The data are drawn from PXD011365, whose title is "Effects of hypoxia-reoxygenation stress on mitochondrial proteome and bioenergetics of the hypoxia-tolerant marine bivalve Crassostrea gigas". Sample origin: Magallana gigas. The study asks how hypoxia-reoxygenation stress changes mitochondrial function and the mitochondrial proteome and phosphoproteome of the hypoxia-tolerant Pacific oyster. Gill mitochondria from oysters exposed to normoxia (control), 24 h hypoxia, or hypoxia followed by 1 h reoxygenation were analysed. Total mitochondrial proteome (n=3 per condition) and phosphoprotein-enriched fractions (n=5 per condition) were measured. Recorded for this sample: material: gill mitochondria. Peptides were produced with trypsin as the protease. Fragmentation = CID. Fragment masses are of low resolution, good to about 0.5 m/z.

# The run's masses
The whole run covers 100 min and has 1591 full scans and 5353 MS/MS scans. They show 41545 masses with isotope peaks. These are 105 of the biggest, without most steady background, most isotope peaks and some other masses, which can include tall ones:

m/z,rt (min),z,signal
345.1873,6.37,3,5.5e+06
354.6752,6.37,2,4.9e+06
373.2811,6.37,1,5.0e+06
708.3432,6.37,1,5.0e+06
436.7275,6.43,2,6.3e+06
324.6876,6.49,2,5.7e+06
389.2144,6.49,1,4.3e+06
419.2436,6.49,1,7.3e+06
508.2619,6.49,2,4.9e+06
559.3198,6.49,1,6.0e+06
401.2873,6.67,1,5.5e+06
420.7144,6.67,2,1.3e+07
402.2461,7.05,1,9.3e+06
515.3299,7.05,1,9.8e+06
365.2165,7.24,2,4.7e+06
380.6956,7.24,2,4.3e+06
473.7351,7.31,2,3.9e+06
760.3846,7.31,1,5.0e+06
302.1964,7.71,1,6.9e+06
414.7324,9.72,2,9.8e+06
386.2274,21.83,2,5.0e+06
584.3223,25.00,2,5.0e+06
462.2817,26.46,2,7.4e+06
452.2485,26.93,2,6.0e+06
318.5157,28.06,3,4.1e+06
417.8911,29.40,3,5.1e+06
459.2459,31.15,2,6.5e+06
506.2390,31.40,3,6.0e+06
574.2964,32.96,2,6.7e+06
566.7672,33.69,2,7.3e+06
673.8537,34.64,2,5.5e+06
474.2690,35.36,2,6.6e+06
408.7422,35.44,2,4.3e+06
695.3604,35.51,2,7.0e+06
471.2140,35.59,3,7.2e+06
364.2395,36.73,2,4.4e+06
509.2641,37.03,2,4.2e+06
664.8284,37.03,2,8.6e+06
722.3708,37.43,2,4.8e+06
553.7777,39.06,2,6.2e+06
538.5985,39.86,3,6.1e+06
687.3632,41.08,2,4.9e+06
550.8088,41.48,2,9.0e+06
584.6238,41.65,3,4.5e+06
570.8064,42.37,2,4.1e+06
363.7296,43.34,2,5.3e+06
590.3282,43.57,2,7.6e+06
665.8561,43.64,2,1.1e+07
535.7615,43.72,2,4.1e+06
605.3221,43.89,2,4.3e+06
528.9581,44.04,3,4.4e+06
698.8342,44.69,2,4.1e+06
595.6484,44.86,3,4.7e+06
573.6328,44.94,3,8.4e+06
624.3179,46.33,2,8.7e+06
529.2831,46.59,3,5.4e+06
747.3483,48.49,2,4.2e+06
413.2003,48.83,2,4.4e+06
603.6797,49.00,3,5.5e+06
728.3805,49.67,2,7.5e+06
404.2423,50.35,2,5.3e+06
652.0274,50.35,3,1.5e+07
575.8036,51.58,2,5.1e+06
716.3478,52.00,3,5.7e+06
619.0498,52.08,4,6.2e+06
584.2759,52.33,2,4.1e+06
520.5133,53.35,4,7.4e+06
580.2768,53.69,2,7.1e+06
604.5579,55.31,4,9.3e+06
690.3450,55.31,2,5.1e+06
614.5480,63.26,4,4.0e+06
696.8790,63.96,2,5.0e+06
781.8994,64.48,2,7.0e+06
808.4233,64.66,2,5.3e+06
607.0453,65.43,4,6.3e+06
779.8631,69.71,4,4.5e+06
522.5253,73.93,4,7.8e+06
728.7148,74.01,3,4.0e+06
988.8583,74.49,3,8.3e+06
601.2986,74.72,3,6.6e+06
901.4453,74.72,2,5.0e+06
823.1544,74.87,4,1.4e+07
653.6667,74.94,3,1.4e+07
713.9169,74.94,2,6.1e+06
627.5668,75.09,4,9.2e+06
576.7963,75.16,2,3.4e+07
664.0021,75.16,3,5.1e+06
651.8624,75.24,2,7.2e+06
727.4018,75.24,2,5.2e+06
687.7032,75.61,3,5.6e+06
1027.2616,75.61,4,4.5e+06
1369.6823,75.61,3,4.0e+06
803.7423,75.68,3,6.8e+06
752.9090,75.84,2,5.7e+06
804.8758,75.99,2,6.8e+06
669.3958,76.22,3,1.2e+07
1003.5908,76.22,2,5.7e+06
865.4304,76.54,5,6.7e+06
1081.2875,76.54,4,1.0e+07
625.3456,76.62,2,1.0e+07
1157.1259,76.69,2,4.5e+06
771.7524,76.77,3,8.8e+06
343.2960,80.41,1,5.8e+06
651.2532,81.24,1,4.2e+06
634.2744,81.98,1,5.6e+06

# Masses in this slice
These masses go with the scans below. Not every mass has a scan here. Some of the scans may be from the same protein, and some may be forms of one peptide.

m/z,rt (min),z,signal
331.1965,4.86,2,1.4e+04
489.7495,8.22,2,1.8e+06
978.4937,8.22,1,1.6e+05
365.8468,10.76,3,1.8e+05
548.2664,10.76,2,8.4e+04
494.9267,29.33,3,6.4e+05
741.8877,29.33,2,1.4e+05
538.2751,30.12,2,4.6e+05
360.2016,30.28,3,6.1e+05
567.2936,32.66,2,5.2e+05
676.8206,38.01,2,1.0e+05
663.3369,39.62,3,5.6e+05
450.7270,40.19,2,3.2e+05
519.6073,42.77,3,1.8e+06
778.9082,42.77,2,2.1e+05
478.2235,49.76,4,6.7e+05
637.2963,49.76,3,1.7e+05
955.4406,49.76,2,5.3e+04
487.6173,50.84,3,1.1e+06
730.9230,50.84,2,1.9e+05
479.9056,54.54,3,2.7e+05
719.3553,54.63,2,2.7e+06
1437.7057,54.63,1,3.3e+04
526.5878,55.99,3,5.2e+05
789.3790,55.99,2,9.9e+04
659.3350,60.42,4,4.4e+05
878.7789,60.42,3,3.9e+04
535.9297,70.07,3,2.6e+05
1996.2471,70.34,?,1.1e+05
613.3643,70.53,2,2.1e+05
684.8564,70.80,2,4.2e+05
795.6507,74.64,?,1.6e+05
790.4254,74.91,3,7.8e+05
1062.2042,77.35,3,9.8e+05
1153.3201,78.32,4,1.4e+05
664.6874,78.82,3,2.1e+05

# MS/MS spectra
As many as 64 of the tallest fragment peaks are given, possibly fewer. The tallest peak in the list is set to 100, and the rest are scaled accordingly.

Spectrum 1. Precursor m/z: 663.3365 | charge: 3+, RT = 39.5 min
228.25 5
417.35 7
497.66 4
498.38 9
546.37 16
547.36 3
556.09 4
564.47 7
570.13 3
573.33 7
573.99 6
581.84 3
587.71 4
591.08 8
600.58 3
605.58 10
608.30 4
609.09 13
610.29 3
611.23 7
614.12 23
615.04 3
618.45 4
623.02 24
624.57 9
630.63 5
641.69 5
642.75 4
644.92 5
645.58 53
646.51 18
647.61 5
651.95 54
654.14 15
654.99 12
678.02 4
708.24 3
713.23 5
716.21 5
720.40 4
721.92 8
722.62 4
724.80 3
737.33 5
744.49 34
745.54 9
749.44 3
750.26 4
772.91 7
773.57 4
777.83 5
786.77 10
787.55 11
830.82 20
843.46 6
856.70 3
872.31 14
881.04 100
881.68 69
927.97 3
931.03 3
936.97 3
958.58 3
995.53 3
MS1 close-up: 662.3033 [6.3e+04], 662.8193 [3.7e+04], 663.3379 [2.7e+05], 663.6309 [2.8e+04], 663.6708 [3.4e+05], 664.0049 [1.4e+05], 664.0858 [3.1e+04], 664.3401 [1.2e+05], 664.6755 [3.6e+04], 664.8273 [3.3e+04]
Annotation:
y3 417.35
y4 546.37
y5 645.58
y6 744.49
y8 958.58
y14(2+) 830.82
y15(2+) 881.04
b2 228.25
b11(2+) 623.02
b13(2+) 721.92
b14(2+) 786.77
b11-H2O(2+) 614.12
y15-H2O(2+) or y15-NH3(2+) 872.31
y4 13C 547.36
y5 13C 646.51
y6 13C 745.54
Candidate peptides:
1) VQTDENQSKDVVVEIER (secure, 99%)

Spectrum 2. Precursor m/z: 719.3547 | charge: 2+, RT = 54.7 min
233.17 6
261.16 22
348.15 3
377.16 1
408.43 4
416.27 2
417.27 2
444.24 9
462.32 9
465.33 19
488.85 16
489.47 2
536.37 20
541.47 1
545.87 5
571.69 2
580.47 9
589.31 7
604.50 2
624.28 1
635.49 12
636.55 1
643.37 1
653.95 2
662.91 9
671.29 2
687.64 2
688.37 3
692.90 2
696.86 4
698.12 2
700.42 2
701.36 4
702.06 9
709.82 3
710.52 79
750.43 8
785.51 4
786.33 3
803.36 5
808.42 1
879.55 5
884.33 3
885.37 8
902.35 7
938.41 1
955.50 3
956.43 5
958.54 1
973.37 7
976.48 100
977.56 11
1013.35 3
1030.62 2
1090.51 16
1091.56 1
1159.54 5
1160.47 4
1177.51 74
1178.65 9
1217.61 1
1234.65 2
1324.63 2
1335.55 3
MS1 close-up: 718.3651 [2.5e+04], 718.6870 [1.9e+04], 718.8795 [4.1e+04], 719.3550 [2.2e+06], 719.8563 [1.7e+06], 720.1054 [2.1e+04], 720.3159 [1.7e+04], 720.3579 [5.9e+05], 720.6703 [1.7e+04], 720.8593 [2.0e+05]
Annotation:
y4 408.43
y5 465.33
y6 536.37
y7 635.49
y8 750.43
y9 879.55
y10 976.48
y10(2+) 488.85
y11 1090.51
y11(2+) 545.87
y12 1177.51
y12(2+) 589.31
y13(2+) 662.91
b3 348.15
b4 462.32
b6 688.37
b7 803.36
b8 902.35
b9 973.37
y12-H2O(2+) 580.47
b4-H2O 444.24
b6-NH3 671.29
b7-H2O 785.51
b8-H2O 884.33
b8-NH3 885.37
b9-H2O 955.50
b9-NH3 956.43
b10-NH3 1013.35
a2 233.17
y3 or b2 261.16
prec-H2O(2+) 710.52
y7 13C 636.55
y10 13C 977.56
y11 13C 1091.56
y12 13C 1178.65
Candidate peptides:
1) IFSNPEDVAGFGGK (secure, 99%)

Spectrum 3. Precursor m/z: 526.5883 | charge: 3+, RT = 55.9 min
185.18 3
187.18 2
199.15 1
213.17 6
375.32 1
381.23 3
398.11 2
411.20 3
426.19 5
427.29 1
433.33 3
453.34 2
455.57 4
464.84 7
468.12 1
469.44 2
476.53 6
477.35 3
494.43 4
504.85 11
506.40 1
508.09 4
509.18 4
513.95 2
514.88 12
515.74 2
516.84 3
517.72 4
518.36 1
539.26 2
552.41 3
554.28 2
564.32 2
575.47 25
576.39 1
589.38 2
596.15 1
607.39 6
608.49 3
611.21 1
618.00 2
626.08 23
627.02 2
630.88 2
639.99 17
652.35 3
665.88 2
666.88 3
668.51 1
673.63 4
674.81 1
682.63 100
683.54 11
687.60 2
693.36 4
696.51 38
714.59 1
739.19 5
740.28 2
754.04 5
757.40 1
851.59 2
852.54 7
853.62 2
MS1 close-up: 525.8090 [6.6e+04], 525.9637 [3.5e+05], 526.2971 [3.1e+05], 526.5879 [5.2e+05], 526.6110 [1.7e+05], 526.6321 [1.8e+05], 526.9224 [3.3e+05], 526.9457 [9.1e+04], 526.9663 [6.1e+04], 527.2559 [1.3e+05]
Annotation:
y3 433.33
y9(2+) 575.47
y10(2+) 639.99
y11(2+) 696.51
y12(2+) 754.04
Candidate peptides:
1) ADLESQLKEMEER (secure, 99%)

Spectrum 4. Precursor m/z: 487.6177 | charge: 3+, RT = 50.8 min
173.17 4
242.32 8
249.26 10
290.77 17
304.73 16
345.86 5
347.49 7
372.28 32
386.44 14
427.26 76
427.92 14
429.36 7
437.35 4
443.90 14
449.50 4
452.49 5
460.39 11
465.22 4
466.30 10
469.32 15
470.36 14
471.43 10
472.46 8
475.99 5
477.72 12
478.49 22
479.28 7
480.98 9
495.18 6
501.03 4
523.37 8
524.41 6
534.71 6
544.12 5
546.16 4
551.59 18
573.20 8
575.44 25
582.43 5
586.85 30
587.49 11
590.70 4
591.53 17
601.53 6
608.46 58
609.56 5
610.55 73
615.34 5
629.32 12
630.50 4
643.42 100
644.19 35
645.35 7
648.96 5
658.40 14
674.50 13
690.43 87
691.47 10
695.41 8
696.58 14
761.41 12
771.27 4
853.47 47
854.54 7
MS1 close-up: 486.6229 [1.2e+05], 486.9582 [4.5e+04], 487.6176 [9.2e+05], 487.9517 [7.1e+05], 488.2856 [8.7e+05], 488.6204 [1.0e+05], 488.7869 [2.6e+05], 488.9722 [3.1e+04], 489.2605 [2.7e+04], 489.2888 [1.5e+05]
Annotation:
y4 460.39
y5 575.44
y6 690.43
y6(2+) 345.86
y7 853.47
y7(2+) 427.26
y11(2+) 610.55
y12(2+) 674.50
b2 242.32
b6(2+) 304.73
b7(2+) 386.44
b8(2+) 443.90
b6 or b11(2+) 608.46
y6 13C 691.47
y7 13C 854.54
Candidate peptides:
1) IKPVGLYDDLTVK (secure, 99%)

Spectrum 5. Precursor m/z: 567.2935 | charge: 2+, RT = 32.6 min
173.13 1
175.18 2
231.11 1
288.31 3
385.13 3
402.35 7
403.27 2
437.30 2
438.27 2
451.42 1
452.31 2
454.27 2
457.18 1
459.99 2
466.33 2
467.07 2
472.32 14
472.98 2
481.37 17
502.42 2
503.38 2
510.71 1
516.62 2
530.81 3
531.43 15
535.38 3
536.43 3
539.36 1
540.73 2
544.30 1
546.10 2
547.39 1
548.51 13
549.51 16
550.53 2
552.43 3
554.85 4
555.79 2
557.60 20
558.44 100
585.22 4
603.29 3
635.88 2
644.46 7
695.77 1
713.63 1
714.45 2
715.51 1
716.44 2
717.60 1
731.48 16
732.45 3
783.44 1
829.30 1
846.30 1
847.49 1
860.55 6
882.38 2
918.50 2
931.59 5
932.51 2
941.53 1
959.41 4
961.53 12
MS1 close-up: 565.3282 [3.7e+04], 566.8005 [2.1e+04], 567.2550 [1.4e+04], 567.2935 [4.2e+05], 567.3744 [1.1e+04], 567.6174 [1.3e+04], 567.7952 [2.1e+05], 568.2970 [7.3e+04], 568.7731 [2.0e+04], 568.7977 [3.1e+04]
Annotation:
y1 175.18
y2 288.31
y3 402.35
y4 531.43
y5 644.46
y6 731.48
y7 860.55
y8 961.53
y8(2+) 481.37
b4 403.27
b6 603.29
b7 732.45
b9 959.41
b5-H2O 472.32
a9 931.59
prec-H2O(2+) 558.44
Candidate peptides:
1) TATESIENIR (secure, 99%)

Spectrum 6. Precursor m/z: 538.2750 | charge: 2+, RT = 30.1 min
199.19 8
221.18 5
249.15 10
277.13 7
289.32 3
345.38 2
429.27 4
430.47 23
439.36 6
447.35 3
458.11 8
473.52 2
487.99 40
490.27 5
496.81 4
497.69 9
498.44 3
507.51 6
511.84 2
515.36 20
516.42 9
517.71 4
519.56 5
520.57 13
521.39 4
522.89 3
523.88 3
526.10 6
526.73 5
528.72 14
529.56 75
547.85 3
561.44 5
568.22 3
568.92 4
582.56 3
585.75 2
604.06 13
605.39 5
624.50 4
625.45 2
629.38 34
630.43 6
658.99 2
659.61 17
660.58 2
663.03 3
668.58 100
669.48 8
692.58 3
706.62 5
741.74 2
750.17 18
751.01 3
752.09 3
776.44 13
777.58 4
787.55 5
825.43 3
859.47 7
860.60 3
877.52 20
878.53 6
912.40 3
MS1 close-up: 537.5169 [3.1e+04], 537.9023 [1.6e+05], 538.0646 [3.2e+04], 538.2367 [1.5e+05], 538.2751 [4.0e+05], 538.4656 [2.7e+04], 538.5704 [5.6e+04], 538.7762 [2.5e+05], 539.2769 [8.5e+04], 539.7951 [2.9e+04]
Annotation:
y3 289.32
y5 515.36
y6 629.38
y7 776.44
y8 877.52
y9(2+) 487.99
b2 199.19
b4 447.35
b5 561.44
b7 787.55
y8-H2O 859.47
y8-H2O(2+) 430.47
b4-H2O 429.27
b9-NH3 912.40
prec-H2O(2+) 529.56
y5 13C 516.42
y7 13C 777.58
y8-H2O 13C 860.60
y8 13C 878.53
Candidate peptides:
1) TPTFNPEAAK (secure, 99%)

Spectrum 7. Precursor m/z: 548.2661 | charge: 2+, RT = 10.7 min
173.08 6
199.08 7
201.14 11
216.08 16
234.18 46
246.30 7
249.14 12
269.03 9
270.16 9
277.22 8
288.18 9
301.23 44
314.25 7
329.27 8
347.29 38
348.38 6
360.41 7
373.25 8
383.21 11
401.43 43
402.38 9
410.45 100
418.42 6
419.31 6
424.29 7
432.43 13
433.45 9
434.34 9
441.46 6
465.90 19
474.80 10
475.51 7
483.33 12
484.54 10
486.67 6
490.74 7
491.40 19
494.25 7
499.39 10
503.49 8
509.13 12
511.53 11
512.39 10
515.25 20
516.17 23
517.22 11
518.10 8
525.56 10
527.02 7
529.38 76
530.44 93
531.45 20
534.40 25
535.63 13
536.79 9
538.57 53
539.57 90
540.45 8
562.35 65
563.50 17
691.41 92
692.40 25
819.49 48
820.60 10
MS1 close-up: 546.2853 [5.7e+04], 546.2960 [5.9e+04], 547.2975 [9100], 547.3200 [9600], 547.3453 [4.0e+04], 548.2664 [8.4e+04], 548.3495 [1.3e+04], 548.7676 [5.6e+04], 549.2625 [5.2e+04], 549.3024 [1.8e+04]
Annotation:
y3 360.41
y4 491.40
y5 562.35
y6 691.41
y7 819.49
y7(2+) 410.45
y8(2+) 474.80
b2 277.22
b4 534.40
a2 249.14
prec-H2O(2+) 539.57
y5 13C 563.50
y6 13C 692.40
y7 13C 820.60
Candidate peptides:
1) FEKEAMNAR (secure, 99%)

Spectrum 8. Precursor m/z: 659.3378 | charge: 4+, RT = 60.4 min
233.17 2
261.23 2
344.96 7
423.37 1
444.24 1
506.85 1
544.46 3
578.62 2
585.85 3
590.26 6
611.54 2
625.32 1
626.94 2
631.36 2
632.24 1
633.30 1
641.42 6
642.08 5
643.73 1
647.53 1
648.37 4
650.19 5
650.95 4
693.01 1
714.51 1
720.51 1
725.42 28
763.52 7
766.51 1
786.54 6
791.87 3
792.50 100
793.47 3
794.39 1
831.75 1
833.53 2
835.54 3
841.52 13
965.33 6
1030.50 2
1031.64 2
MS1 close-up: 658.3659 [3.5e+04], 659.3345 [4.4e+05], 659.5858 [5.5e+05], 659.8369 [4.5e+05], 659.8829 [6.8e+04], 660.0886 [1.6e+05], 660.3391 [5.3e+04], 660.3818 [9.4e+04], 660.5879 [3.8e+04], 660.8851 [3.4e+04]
Annotation:
y17(3+) 611.54
y20(3+) 725.42
y22(3+) 792.50
y23(3+) 841.52
b2 261.23
b10 1030.50
a2 233.17
b10 13C 1031.64
Candidate peptides:
1) IFSNPEDVAGFGGKEIIGDERVER (probable, 90%)

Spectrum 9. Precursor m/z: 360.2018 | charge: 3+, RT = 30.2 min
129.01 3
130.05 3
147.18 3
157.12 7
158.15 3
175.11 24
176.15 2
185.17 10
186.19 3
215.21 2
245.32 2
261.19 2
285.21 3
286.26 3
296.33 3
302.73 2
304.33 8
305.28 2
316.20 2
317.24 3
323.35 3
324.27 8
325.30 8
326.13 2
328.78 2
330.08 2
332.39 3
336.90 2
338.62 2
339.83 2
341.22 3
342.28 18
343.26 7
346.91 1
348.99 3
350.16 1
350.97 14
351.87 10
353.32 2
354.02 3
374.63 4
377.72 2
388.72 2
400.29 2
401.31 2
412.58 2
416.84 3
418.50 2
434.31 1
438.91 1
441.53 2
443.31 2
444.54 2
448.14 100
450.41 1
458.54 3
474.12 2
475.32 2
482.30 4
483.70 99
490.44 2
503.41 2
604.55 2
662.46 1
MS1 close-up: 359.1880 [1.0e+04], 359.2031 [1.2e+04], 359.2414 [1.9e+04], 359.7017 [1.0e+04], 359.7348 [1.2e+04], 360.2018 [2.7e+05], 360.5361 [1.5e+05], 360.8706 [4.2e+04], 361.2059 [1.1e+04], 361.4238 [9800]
Annotation:
y1 175.11
y2 304.33
y7(2+) 448.14
y8(2+) 483.70
b2 185.17
y3-NH3 400.29
Candidate peptides:
1) IAAKDYIER (secure, 99%)

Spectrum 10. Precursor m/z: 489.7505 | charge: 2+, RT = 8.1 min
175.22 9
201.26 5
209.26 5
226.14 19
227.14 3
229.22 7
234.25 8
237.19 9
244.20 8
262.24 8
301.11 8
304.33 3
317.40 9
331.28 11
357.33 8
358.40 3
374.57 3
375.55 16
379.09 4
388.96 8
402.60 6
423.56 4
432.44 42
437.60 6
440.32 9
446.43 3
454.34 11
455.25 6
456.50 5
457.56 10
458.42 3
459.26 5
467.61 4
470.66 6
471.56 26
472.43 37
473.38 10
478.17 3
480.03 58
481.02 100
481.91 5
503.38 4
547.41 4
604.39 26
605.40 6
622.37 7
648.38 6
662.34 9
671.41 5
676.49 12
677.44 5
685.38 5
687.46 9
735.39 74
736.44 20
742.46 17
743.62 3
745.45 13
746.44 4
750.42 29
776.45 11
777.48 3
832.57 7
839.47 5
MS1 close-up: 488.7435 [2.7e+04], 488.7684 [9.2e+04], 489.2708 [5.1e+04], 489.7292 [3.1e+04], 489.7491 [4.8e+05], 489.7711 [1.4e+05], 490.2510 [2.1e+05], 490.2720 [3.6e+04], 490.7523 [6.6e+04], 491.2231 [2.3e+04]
Annotation:
y2 234.25
y3 331.28
y4 459.26
y5 622.37
y6 750.42
y7(2+) 440.32
b2 229.22
b3 357.33
b5 648.38
b6 745.45
b7 832.57
y5-H2O 604.39
b4-NH3 503.38
a2 201.26
prec-H2O(2+) 481.02
b6 13C 746.44
Candidate peptides:
1) VEQYQPSK (probable, 95%)

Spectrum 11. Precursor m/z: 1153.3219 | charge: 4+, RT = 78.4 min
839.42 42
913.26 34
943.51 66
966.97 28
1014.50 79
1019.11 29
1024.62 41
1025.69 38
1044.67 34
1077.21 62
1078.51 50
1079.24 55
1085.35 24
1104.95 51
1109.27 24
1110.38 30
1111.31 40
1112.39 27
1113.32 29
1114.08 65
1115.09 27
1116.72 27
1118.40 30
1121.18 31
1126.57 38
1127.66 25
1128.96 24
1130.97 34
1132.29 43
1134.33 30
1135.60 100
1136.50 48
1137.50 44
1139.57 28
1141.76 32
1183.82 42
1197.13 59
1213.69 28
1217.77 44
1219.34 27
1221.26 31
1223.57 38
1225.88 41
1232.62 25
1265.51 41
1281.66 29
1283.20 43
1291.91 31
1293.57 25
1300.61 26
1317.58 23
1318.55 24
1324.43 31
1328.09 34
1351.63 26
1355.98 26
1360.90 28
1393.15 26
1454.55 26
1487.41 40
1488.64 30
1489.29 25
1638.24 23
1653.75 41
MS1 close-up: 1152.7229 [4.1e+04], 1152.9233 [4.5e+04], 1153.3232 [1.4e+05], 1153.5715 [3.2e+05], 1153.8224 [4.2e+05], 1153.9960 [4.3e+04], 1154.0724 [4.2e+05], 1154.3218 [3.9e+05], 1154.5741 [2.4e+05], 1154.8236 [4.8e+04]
Annotation: none made
Candidate peptides: no reliable match

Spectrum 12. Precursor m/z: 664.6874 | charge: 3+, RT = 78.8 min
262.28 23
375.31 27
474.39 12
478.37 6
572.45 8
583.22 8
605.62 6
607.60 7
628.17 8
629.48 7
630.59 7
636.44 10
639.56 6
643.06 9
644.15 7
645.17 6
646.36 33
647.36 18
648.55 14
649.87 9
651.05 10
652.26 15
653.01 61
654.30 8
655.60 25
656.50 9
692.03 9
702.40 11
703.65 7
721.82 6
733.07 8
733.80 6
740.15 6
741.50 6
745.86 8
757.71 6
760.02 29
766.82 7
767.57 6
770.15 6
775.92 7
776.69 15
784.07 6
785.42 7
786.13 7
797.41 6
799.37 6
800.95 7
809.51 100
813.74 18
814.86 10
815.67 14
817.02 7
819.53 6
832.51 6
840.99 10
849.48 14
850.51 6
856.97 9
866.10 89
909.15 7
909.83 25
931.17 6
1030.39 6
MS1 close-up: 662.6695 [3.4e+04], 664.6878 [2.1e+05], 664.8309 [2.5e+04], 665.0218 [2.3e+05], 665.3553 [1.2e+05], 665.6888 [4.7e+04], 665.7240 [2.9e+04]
Annotation:
y2 262.28
y3 375.31
y4 474.39
y6 702.40
y7 849.48
y13(2+) 775.92
b13(2+) 760.02
b14(2+) 809.51
b15(2+) 866.10
b16(2+) 909.83
b15-H2O(2+) 856.97
b10(2+) or a6 572.45
y7 13C 850.51
Candidate peptides:
1) QSILSAWEDIFDLVLSR (probable, 90%)

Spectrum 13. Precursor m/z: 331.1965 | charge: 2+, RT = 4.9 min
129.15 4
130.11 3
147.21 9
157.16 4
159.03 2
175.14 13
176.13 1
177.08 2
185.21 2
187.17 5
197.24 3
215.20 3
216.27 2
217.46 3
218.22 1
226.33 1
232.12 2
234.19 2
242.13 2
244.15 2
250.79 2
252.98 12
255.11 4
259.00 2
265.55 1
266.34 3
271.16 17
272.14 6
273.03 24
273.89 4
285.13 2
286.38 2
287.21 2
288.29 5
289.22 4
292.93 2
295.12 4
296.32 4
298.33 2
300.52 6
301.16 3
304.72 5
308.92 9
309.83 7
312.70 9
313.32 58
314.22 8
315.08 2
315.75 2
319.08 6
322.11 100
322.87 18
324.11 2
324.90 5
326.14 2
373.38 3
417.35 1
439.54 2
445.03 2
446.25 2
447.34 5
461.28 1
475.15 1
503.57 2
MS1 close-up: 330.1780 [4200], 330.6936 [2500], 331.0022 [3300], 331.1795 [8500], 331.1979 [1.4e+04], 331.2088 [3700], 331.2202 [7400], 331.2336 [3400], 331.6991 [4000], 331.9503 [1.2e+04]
Annotation: none made
Candidate peptides: unidentified

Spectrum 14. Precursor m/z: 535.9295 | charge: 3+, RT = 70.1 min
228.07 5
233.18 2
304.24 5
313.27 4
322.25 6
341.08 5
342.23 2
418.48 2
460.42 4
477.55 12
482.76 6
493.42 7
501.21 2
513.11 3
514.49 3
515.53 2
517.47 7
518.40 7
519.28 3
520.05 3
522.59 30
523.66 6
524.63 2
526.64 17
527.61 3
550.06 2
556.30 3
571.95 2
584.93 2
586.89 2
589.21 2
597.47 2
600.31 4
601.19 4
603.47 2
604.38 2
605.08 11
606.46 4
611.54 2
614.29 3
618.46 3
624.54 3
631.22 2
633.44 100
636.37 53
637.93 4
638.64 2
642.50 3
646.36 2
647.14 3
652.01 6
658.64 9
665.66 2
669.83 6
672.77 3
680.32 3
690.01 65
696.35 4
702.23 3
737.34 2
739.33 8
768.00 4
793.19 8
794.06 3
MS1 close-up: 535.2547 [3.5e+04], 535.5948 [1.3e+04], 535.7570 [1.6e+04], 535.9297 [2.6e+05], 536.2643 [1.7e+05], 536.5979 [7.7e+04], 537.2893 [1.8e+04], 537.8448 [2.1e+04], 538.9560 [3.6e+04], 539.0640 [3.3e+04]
Annotation:
y2 304.24
y9(2+) 605.08
y10(2+) 633.44
y11(2+) 690.01
b3 228.07
b4 341.08
Candidate peptides:
1) AGVLGMLEEMRDER (secure, 99%)

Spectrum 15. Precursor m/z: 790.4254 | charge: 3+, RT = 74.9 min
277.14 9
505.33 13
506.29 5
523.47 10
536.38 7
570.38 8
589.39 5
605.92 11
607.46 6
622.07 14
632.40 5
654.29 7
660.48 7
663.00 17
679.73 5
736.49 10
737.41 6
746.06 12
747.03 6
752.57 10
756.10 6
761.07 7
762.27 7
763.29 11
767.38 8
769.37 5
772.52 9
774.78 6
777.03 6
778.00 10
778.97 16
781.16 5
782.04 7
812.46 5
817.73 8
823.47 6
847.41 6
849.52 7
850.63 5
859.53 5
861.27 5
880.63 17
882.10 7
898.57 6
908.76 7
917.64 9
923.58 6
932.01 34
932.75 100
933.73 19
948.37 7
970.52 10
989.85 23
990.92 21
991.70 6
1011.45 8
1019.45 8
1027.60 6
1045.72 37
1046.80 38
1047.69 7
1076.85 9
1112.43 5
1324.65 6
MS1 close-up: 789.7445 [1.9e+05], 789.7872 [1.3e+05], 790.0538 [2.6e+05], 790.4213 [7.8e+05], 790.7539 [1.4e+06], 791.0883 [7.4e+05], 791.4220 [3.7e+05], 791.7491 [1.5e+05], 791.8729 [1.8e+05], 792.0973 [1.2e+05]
Annotation:
y5 536.38
y6 607.46
y7 736.49
y8 849.52
y10 1045.72
y10(2+) 523.47
b8 898.57
b10(2+) 570.38
b11(2+) 605.92
b12 1324.65
b12(2+) 663.00
b14(2+) 761.07
b15(2+) 817.73
b16(2+) 882.10
b17(2+) 917.64
b20(2+) 1076.85
y6-H2O 589.39
y10-H2O 1027.60
b7-H2O 767.38
b8-H2O 880.63
b9 or b19-NH3(2+) 1011.45
y7 13C 737.41
y8 13C 850.63
Candidate peptides:
1) KGNLEDQIIQANPVLEAFGNAK (probable, 90%)

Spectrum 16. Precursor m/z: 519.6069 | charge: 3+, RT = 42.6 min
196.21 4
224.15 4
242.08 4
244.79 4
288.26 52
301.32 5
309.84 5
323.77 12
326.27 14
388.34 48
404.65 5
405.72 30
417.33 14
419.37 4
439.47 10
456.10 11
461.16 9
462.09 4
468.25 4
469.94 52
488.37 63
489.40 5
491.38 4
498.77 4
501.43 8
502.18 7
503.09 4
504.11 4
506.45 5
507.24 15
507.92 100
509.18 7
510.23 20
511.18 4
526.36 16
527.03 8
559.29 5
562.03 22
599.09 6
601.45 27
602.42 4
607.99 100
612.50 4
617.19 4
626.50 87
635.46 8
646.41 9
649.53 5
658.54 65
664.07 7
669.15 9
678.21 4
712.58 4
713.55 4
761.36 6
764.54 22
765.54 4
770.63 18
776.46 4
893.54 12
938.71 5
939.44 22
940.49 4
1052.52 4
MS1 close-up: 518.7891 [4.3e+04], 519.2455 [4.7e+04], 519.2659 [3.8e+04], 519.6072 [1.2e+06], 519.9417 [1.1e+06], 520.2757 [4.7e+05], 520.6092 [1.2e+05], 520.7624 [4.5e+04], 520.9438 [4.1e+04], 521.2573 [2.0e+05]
Annotation:
y2 288.26
y3 417.33
y4 488.37
y4(2+) 244.79
y5 601.45
y5(2+) 301.32
y6 764.54
y7 893.54
y9(2+) 559.29
y10(2+) 607.99
y10(3+) 405.72
y11(2+) 658.54
y11(3+) 439.47
b2 242.08
b11(2+) 635.46
b2-H2O 224.15
b3-NH3 326.27
b6-H2O 646.41
b6-H2O(2+) 323.77
b7-NH3 776.46
b7-H2O(2+) 388.34
b8-NH3 939.44
b8-H2O(2+) 469.94
b9-H2O(2+) 526.36
b10-H2O(2+) 562.03
b11-H2O(2+) 626.50
y4 13C 489.40
y5 13C 602.42
y6 13C 765.54
b8-NH3 13C 940.49
Candidate peptides:
1) QLTPSHEYIAELR (secure, 99%)

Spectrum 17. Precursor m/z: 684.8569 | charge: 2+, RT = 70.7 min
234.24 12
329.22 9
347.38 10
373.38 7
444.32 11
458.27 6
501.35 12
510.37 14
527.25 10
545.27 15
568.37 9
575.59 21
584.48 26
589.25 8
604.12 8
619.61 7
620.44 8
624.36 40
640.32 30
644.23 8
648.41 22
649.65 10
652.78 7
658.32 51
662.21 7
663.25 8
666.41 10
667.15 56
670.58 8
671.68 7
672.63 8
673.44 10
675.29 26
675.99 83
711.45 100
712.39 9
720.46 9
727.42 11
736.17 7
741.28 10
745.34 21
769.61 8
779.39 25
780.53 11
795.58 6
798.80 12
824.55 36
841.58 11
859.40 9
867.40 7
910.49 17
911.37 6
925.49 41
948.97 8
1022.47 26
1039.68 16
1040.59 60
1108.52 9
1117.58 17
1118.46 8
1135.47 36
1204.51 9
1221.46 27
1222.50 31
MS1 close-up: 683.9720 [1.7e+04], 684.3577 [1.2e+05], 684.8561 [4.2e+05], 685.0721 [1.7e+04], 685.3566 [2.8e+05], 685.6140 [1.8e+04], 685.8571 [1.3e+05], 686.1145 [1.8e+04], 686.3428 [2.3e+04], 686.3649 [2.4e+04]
Annotation:
y2 234.24
y4 510.37
y5 624.36
y6 711.45
y7 824.55
y8 925.49
y9 1040.59
b4 329.22
b5 444.32
b6 545.27
b7 658.32
b8 745.34
b9 859.40
b10 1022.47
b11 1135.47
b12 1222.50
b6-H2O 527.25
b7-H2O 640.32
b8-H2O 727.42
b11-H2O 1117.58
b12-H2O 1204.51
y6-H2O(2+) or y3 347.38
prec-H2O(2+) 675.99
y6 13C 712.39
Candidate peptides:
1) GSALDTLSNYLSK (secure, 99%)

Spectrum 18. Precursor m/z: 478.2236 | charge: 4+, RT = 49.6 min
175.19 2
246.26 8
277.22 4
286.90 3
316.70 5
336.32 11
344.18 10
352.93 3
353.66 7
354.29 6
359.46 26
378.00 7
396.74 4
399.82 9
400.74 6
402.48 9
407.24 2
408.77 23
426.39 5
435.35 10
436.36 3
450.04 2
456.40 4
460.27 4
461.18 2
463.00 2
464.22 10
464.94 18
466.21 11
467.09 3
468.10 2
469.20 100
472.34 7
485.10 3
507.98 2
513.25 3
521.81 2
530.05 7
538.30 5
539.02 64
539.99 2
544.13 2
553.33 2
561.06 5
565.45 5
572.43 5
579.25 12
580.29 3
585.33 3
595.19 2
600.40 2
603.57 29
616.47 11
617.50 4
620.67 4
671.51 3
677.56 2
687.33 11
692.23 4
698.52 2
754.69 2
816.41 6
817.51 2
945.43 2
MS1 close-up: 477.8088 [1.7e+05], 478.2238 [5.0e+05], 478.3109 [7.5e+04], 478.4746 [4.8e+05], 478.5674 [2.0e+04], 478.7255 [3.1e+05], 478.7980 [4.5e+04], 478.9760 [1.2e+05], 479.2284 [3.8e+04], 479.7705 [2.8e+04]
Annotation:
y1 175.19
y3 435.35
y4 572.43
y5 671.51
y5(2+) 336.32
y8(2+) 539.02
y8(3+) 359.46
y9(2+) 603.57
y9(3+) 402.48
y11(3+) 464.94
b15(3+) 579.25
b8-H2O(2+) 408.77
a4 or b7-H2O(2+) 344.18
b7-H2O or y11-H2O(2+) 687.33
y3 13C 436.36
Candidate peptides:
1) EGGKFDAEEFEVHPYR (secure, 99%)

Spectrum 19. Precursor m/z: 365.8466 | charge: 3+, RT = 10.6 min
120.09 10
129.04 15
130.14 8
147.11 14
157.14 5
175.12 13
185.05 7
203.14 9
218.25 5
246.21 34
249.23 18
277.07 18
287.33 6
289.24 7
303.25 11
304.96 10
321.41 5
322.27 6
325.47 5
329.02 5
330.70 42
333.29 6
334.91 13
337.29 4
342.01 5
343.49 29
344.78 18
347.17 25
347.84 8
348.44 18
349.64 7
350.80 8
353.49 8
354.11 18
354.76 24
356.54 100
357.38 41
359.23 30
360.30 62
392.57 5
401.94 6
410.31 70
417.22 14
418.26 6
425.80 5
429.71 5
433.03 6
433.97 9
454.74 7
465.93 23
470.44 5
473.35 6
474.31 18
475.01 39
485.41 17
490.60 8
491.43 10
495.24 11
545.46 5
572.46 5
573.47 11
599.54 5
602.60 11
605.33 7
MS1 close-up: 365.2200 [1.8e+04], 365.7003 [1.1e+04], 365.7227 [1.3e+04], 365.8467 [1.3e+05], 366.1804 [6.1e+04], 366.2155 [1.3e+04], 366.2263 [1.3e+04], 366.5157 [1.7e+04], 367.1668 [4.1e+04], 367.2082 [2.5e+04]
Same neutral mass as scan 7, in a different charge state and at about the same time. The peaks in common include scan 7's b2, y3, y4, y7(2+) and y8(2+).
Annotation:
y1 175.12
y2 246.21
y3 360.30
y4 491.43
y7(2+) 410.31
y8(2+) 475.01
b2 277.07
b3(2+) 203.14
b5 605.33
b5(2+) 303.25
b7(2+) 425.80
y1-H2O 157.14
a2 249.23
imm F 120.09
Candidate peptides:
1) FEKEAMNAR (secure, 99%)

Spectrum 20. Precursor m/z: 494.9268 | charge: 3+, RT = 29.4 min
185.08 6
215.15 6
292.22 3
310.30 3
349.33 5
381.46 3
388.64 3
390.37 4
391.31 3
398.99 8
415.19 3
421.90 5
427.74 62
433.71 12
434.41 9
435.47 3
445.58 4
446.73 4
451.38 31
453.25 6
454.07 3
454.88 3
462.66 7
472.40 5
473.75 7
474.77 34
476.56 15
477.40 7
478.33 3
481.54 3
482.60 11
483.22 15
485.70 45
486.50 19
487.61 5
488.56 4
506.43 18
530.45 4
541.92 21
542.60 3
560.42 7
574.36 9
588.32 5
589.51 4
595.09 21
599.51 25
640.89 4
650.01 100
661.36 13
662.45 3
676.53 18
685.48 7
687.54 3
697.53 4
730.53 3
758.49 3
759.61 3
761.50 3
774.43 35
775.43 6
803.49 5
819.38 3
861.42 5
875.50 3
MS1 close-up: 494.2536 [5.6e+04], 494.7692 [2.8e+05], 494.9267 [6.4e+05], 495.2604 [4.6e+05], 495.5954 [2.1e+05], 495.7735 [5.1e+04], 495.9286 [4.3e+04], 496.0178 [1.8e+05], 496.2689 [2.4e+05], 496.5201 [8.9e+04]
Annotation:
y6 560.42
y7(2+) 349.33
y10(2+) 506.43
y11(2+) 541.92
y12(2+) 599.51
y13(2+) 650.01
y13(3+) 433.71
y14(2+) 685.48
b2 185.08
y14-H2O(2+) 676.53
Candidate peptides:
1) LATDASQVHGISGAR (secure, 99%)

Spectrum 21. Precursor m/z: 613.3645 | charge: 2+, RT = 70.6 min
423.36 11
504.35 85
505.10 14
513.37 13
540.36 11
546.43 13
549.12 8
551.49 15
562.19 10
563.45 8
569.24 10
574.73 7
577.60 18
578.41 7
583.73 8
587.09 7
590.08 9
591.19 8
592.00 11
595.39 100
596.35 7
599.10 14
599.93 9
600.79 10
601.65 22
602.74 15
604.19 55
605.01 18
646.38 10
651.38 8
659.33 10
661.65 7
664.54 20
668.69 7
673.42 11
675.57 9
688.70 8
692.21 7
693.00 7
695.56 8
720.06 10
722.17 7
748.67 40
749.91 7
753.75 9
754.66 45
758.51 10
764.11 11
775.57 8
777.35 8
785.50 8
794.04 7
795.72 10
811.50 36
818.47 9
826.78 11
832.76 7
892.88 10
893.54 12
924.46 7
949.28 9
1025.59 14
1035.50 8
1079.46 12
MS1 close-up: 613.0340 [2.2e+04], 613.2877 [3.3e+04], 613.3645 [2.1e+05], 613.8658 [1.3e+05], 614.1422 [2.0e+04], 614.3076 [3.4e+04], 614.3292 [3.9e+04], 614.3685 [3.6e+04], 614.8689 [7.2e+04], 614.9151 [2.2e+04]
Annotation:
y3 423.36
y4 551.49
y5 664.54
y6 811.50
y7 924.46
y8 1025.59
y8(2+) 513.37
b5 562.19
b6 675.57
b7-H2O 785.50
a7 775.57
prec-H2O(2+) 604.19
Candidate peptides:
1) ISTLFLQYIK (secure, 99%)

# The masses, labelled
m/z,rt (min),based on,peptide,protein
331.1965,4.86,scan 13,unknown,-
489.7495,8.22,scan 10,VEQYQPSK,Sperm-associated antigen 6 (K1PQU8)
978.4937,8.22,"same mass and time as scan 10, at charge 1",VEQYQPSK,Sperm-associated antigen 6 (K1PQU8)
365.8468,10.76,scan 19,FEKEAMNAR,Integrin beta (A0A8W8MDA9)
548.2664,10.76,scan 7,FEKEAMNAR,Integrin beta (A0A8W8MDA9)
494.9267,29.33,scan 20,LATDASQVHGISGAR,Multidrug resistance protein 1 (A0A8W8MIK6)
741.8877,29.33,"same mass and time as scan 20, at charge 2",LATDASQVHGISGAR,Multidrug resistance protein 1 (A0A8W8MIK6)
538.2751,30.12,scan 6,TPTFNPEAAK,Ubiquitin-like domain-containing protein (A0A8W8LWA3)
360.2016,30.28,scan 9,IAAKDYIER,UDP-glucose:glycoprotein glucosyltransferase 1 (K1RTD6)
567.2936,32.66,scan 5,TATESIENIR,Multidrug resistance protein 1 (A0A8W8MIK6)
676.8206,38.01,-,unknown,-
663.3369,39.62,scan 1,VQTDENQSKDVVVEIER,Ubiquitin-like domain-containing protein (A0A8W8LWA3)
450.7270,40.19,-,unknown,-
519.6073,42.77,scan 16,QLTPSHEYIAELR,"Alpha-aminoadipic semialdehyde synthase, mitochondrial (K1Q1Q9)"
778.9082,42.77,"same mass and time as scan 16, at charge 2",QLTPSHEYIAELR,"Alpha-aminoadipic semialdehyde synthase, mitochondrial (K1Q1Q9)"
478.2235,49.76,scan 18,EGGKFDAEEFEVHPYR,"a variant or close relative of Alpha-aminoadipic semialdehyde synthase, mitochondrial (K1Q1Q9)"
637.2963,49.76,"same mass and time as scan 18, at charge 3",EGGKFDAEEFEVHPYR,"a variant or close relative of Alpha-aminoadipic semialdehyde synthase, mitochondrial (K1Q1Q9)"
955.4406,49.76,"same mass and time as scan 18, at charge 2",EGGKFDAEEFEVHPYR,"a variant or close relative of Alpha-aminoadipic semialdehyde synthase, mitochondrial (K1Q1Q9)"
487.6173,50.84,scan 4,IKPVGLYDDLTVK,Integrin beta (A0A8W8MDA9)
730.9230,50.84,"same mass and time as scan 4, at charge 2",IKPVGLYDDLTVK,Integrin beta (A0A8W8MDA9)
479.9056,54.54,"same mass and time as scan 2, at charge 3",IFSNPEDVAGFGGK,Microsomal glutathione S-transferase 1 (A0A8W8LAE1)
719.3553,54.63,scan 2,IFSNPEDVAGFGGK,Microsomal glutathione S-transferase 1 (A0A8W8LAE1)
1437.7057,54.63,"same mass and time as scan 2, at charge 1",IFSNPEDVAGFGGK,Microsomal glutathione S-transferase 1 (A0A8W8LAE1)
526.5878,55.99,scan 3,ADLESQLKEMEER,"Myosin heavy chain, striated muscle (K1QRU8)"
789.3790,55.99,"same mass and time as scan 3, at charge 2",ADLESQLKEMEER,"Myosin heavy chain, striated muscle (K1QRU8)"
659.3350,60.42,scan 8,IFSNPEDVAGFGGKEIIGDERVER,Microsomal glutathione S-transferase 1 (A0A8W8LAE1)
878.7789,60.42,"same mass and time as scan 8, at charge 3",IFSNPEDVAGFGGKEIIGDERVER,Microsomal glutathione S-transferase 1 (A0A8W8LAE1)
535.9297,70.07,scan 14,AGVLGMLEEMRDER,"Myosin heavy chain, striated muscle (K1QRU8)"
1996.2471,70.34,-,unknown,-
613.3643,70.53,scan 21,ISTLFLQYIK,Ubiquitin-like domain-containing protein (A0A8W8LWA3)
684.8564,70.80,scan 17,GSALDTLSNYLSK,"a variant or close relative of Alpha-aminoadipic semialdehyde synthase, mitochondrial (K1Q1Q9)"
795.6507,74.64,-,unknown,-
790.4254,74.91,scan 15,KGNLEDQIIQANPVLEAFGNAK,"a variant or close relative of Myosin heavy chain, striated muscle (K1QRU8)"
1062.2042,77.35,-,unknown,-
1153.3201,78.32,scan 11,unknown,-
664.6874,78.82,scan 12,QSILSAWEDIFDLVLSR,Ubiquitin-like domain-containing protein (A0A8W8LWA3)

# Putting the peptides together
- Scans 1, 6, 12 and 21: 4 peptides of Ubiquitin-like domain-containing protein (A0A8W8LWA3, Magallana gigas). These scans cover residues 372-388, 708-727 and 828-844 of its 933 residues.
- Scans 2 and 8: 2 peptides of Microsomal glutathione S-transferase 1 (A0A8W8LAE1, Magallana gigas). These scans cover residues 41-64 of its 147 residues.
- Scans 3, 14 and 15: 3 peptides of Myosin heavy chain, striated muscle (CGI_10025109, K1QRU8, Magallana gigas) or of its close relatives.
- Scans 4, 7 and 19: 2 peptides of Integrin beta (A0A8W8MDA9, Magallana gigas). These scans cover residues 1011-1023 and 1330-1338 of its 1361 residues.
- Scans 5 and 20: 2 peptides of Multidrug resistance protein 1 (A0A8W8MIK6, Magallana gigas). These scans cover residues 908-922 and 986-995 of its 1370 residues.
- Scans 16, 17 and 18: 3 peptides of Alpha-aminoadipic semialdehyde synthase, mitochondrial (CGI_10022642, K1Q1Q9, Magallana gigas) or of its close relatives.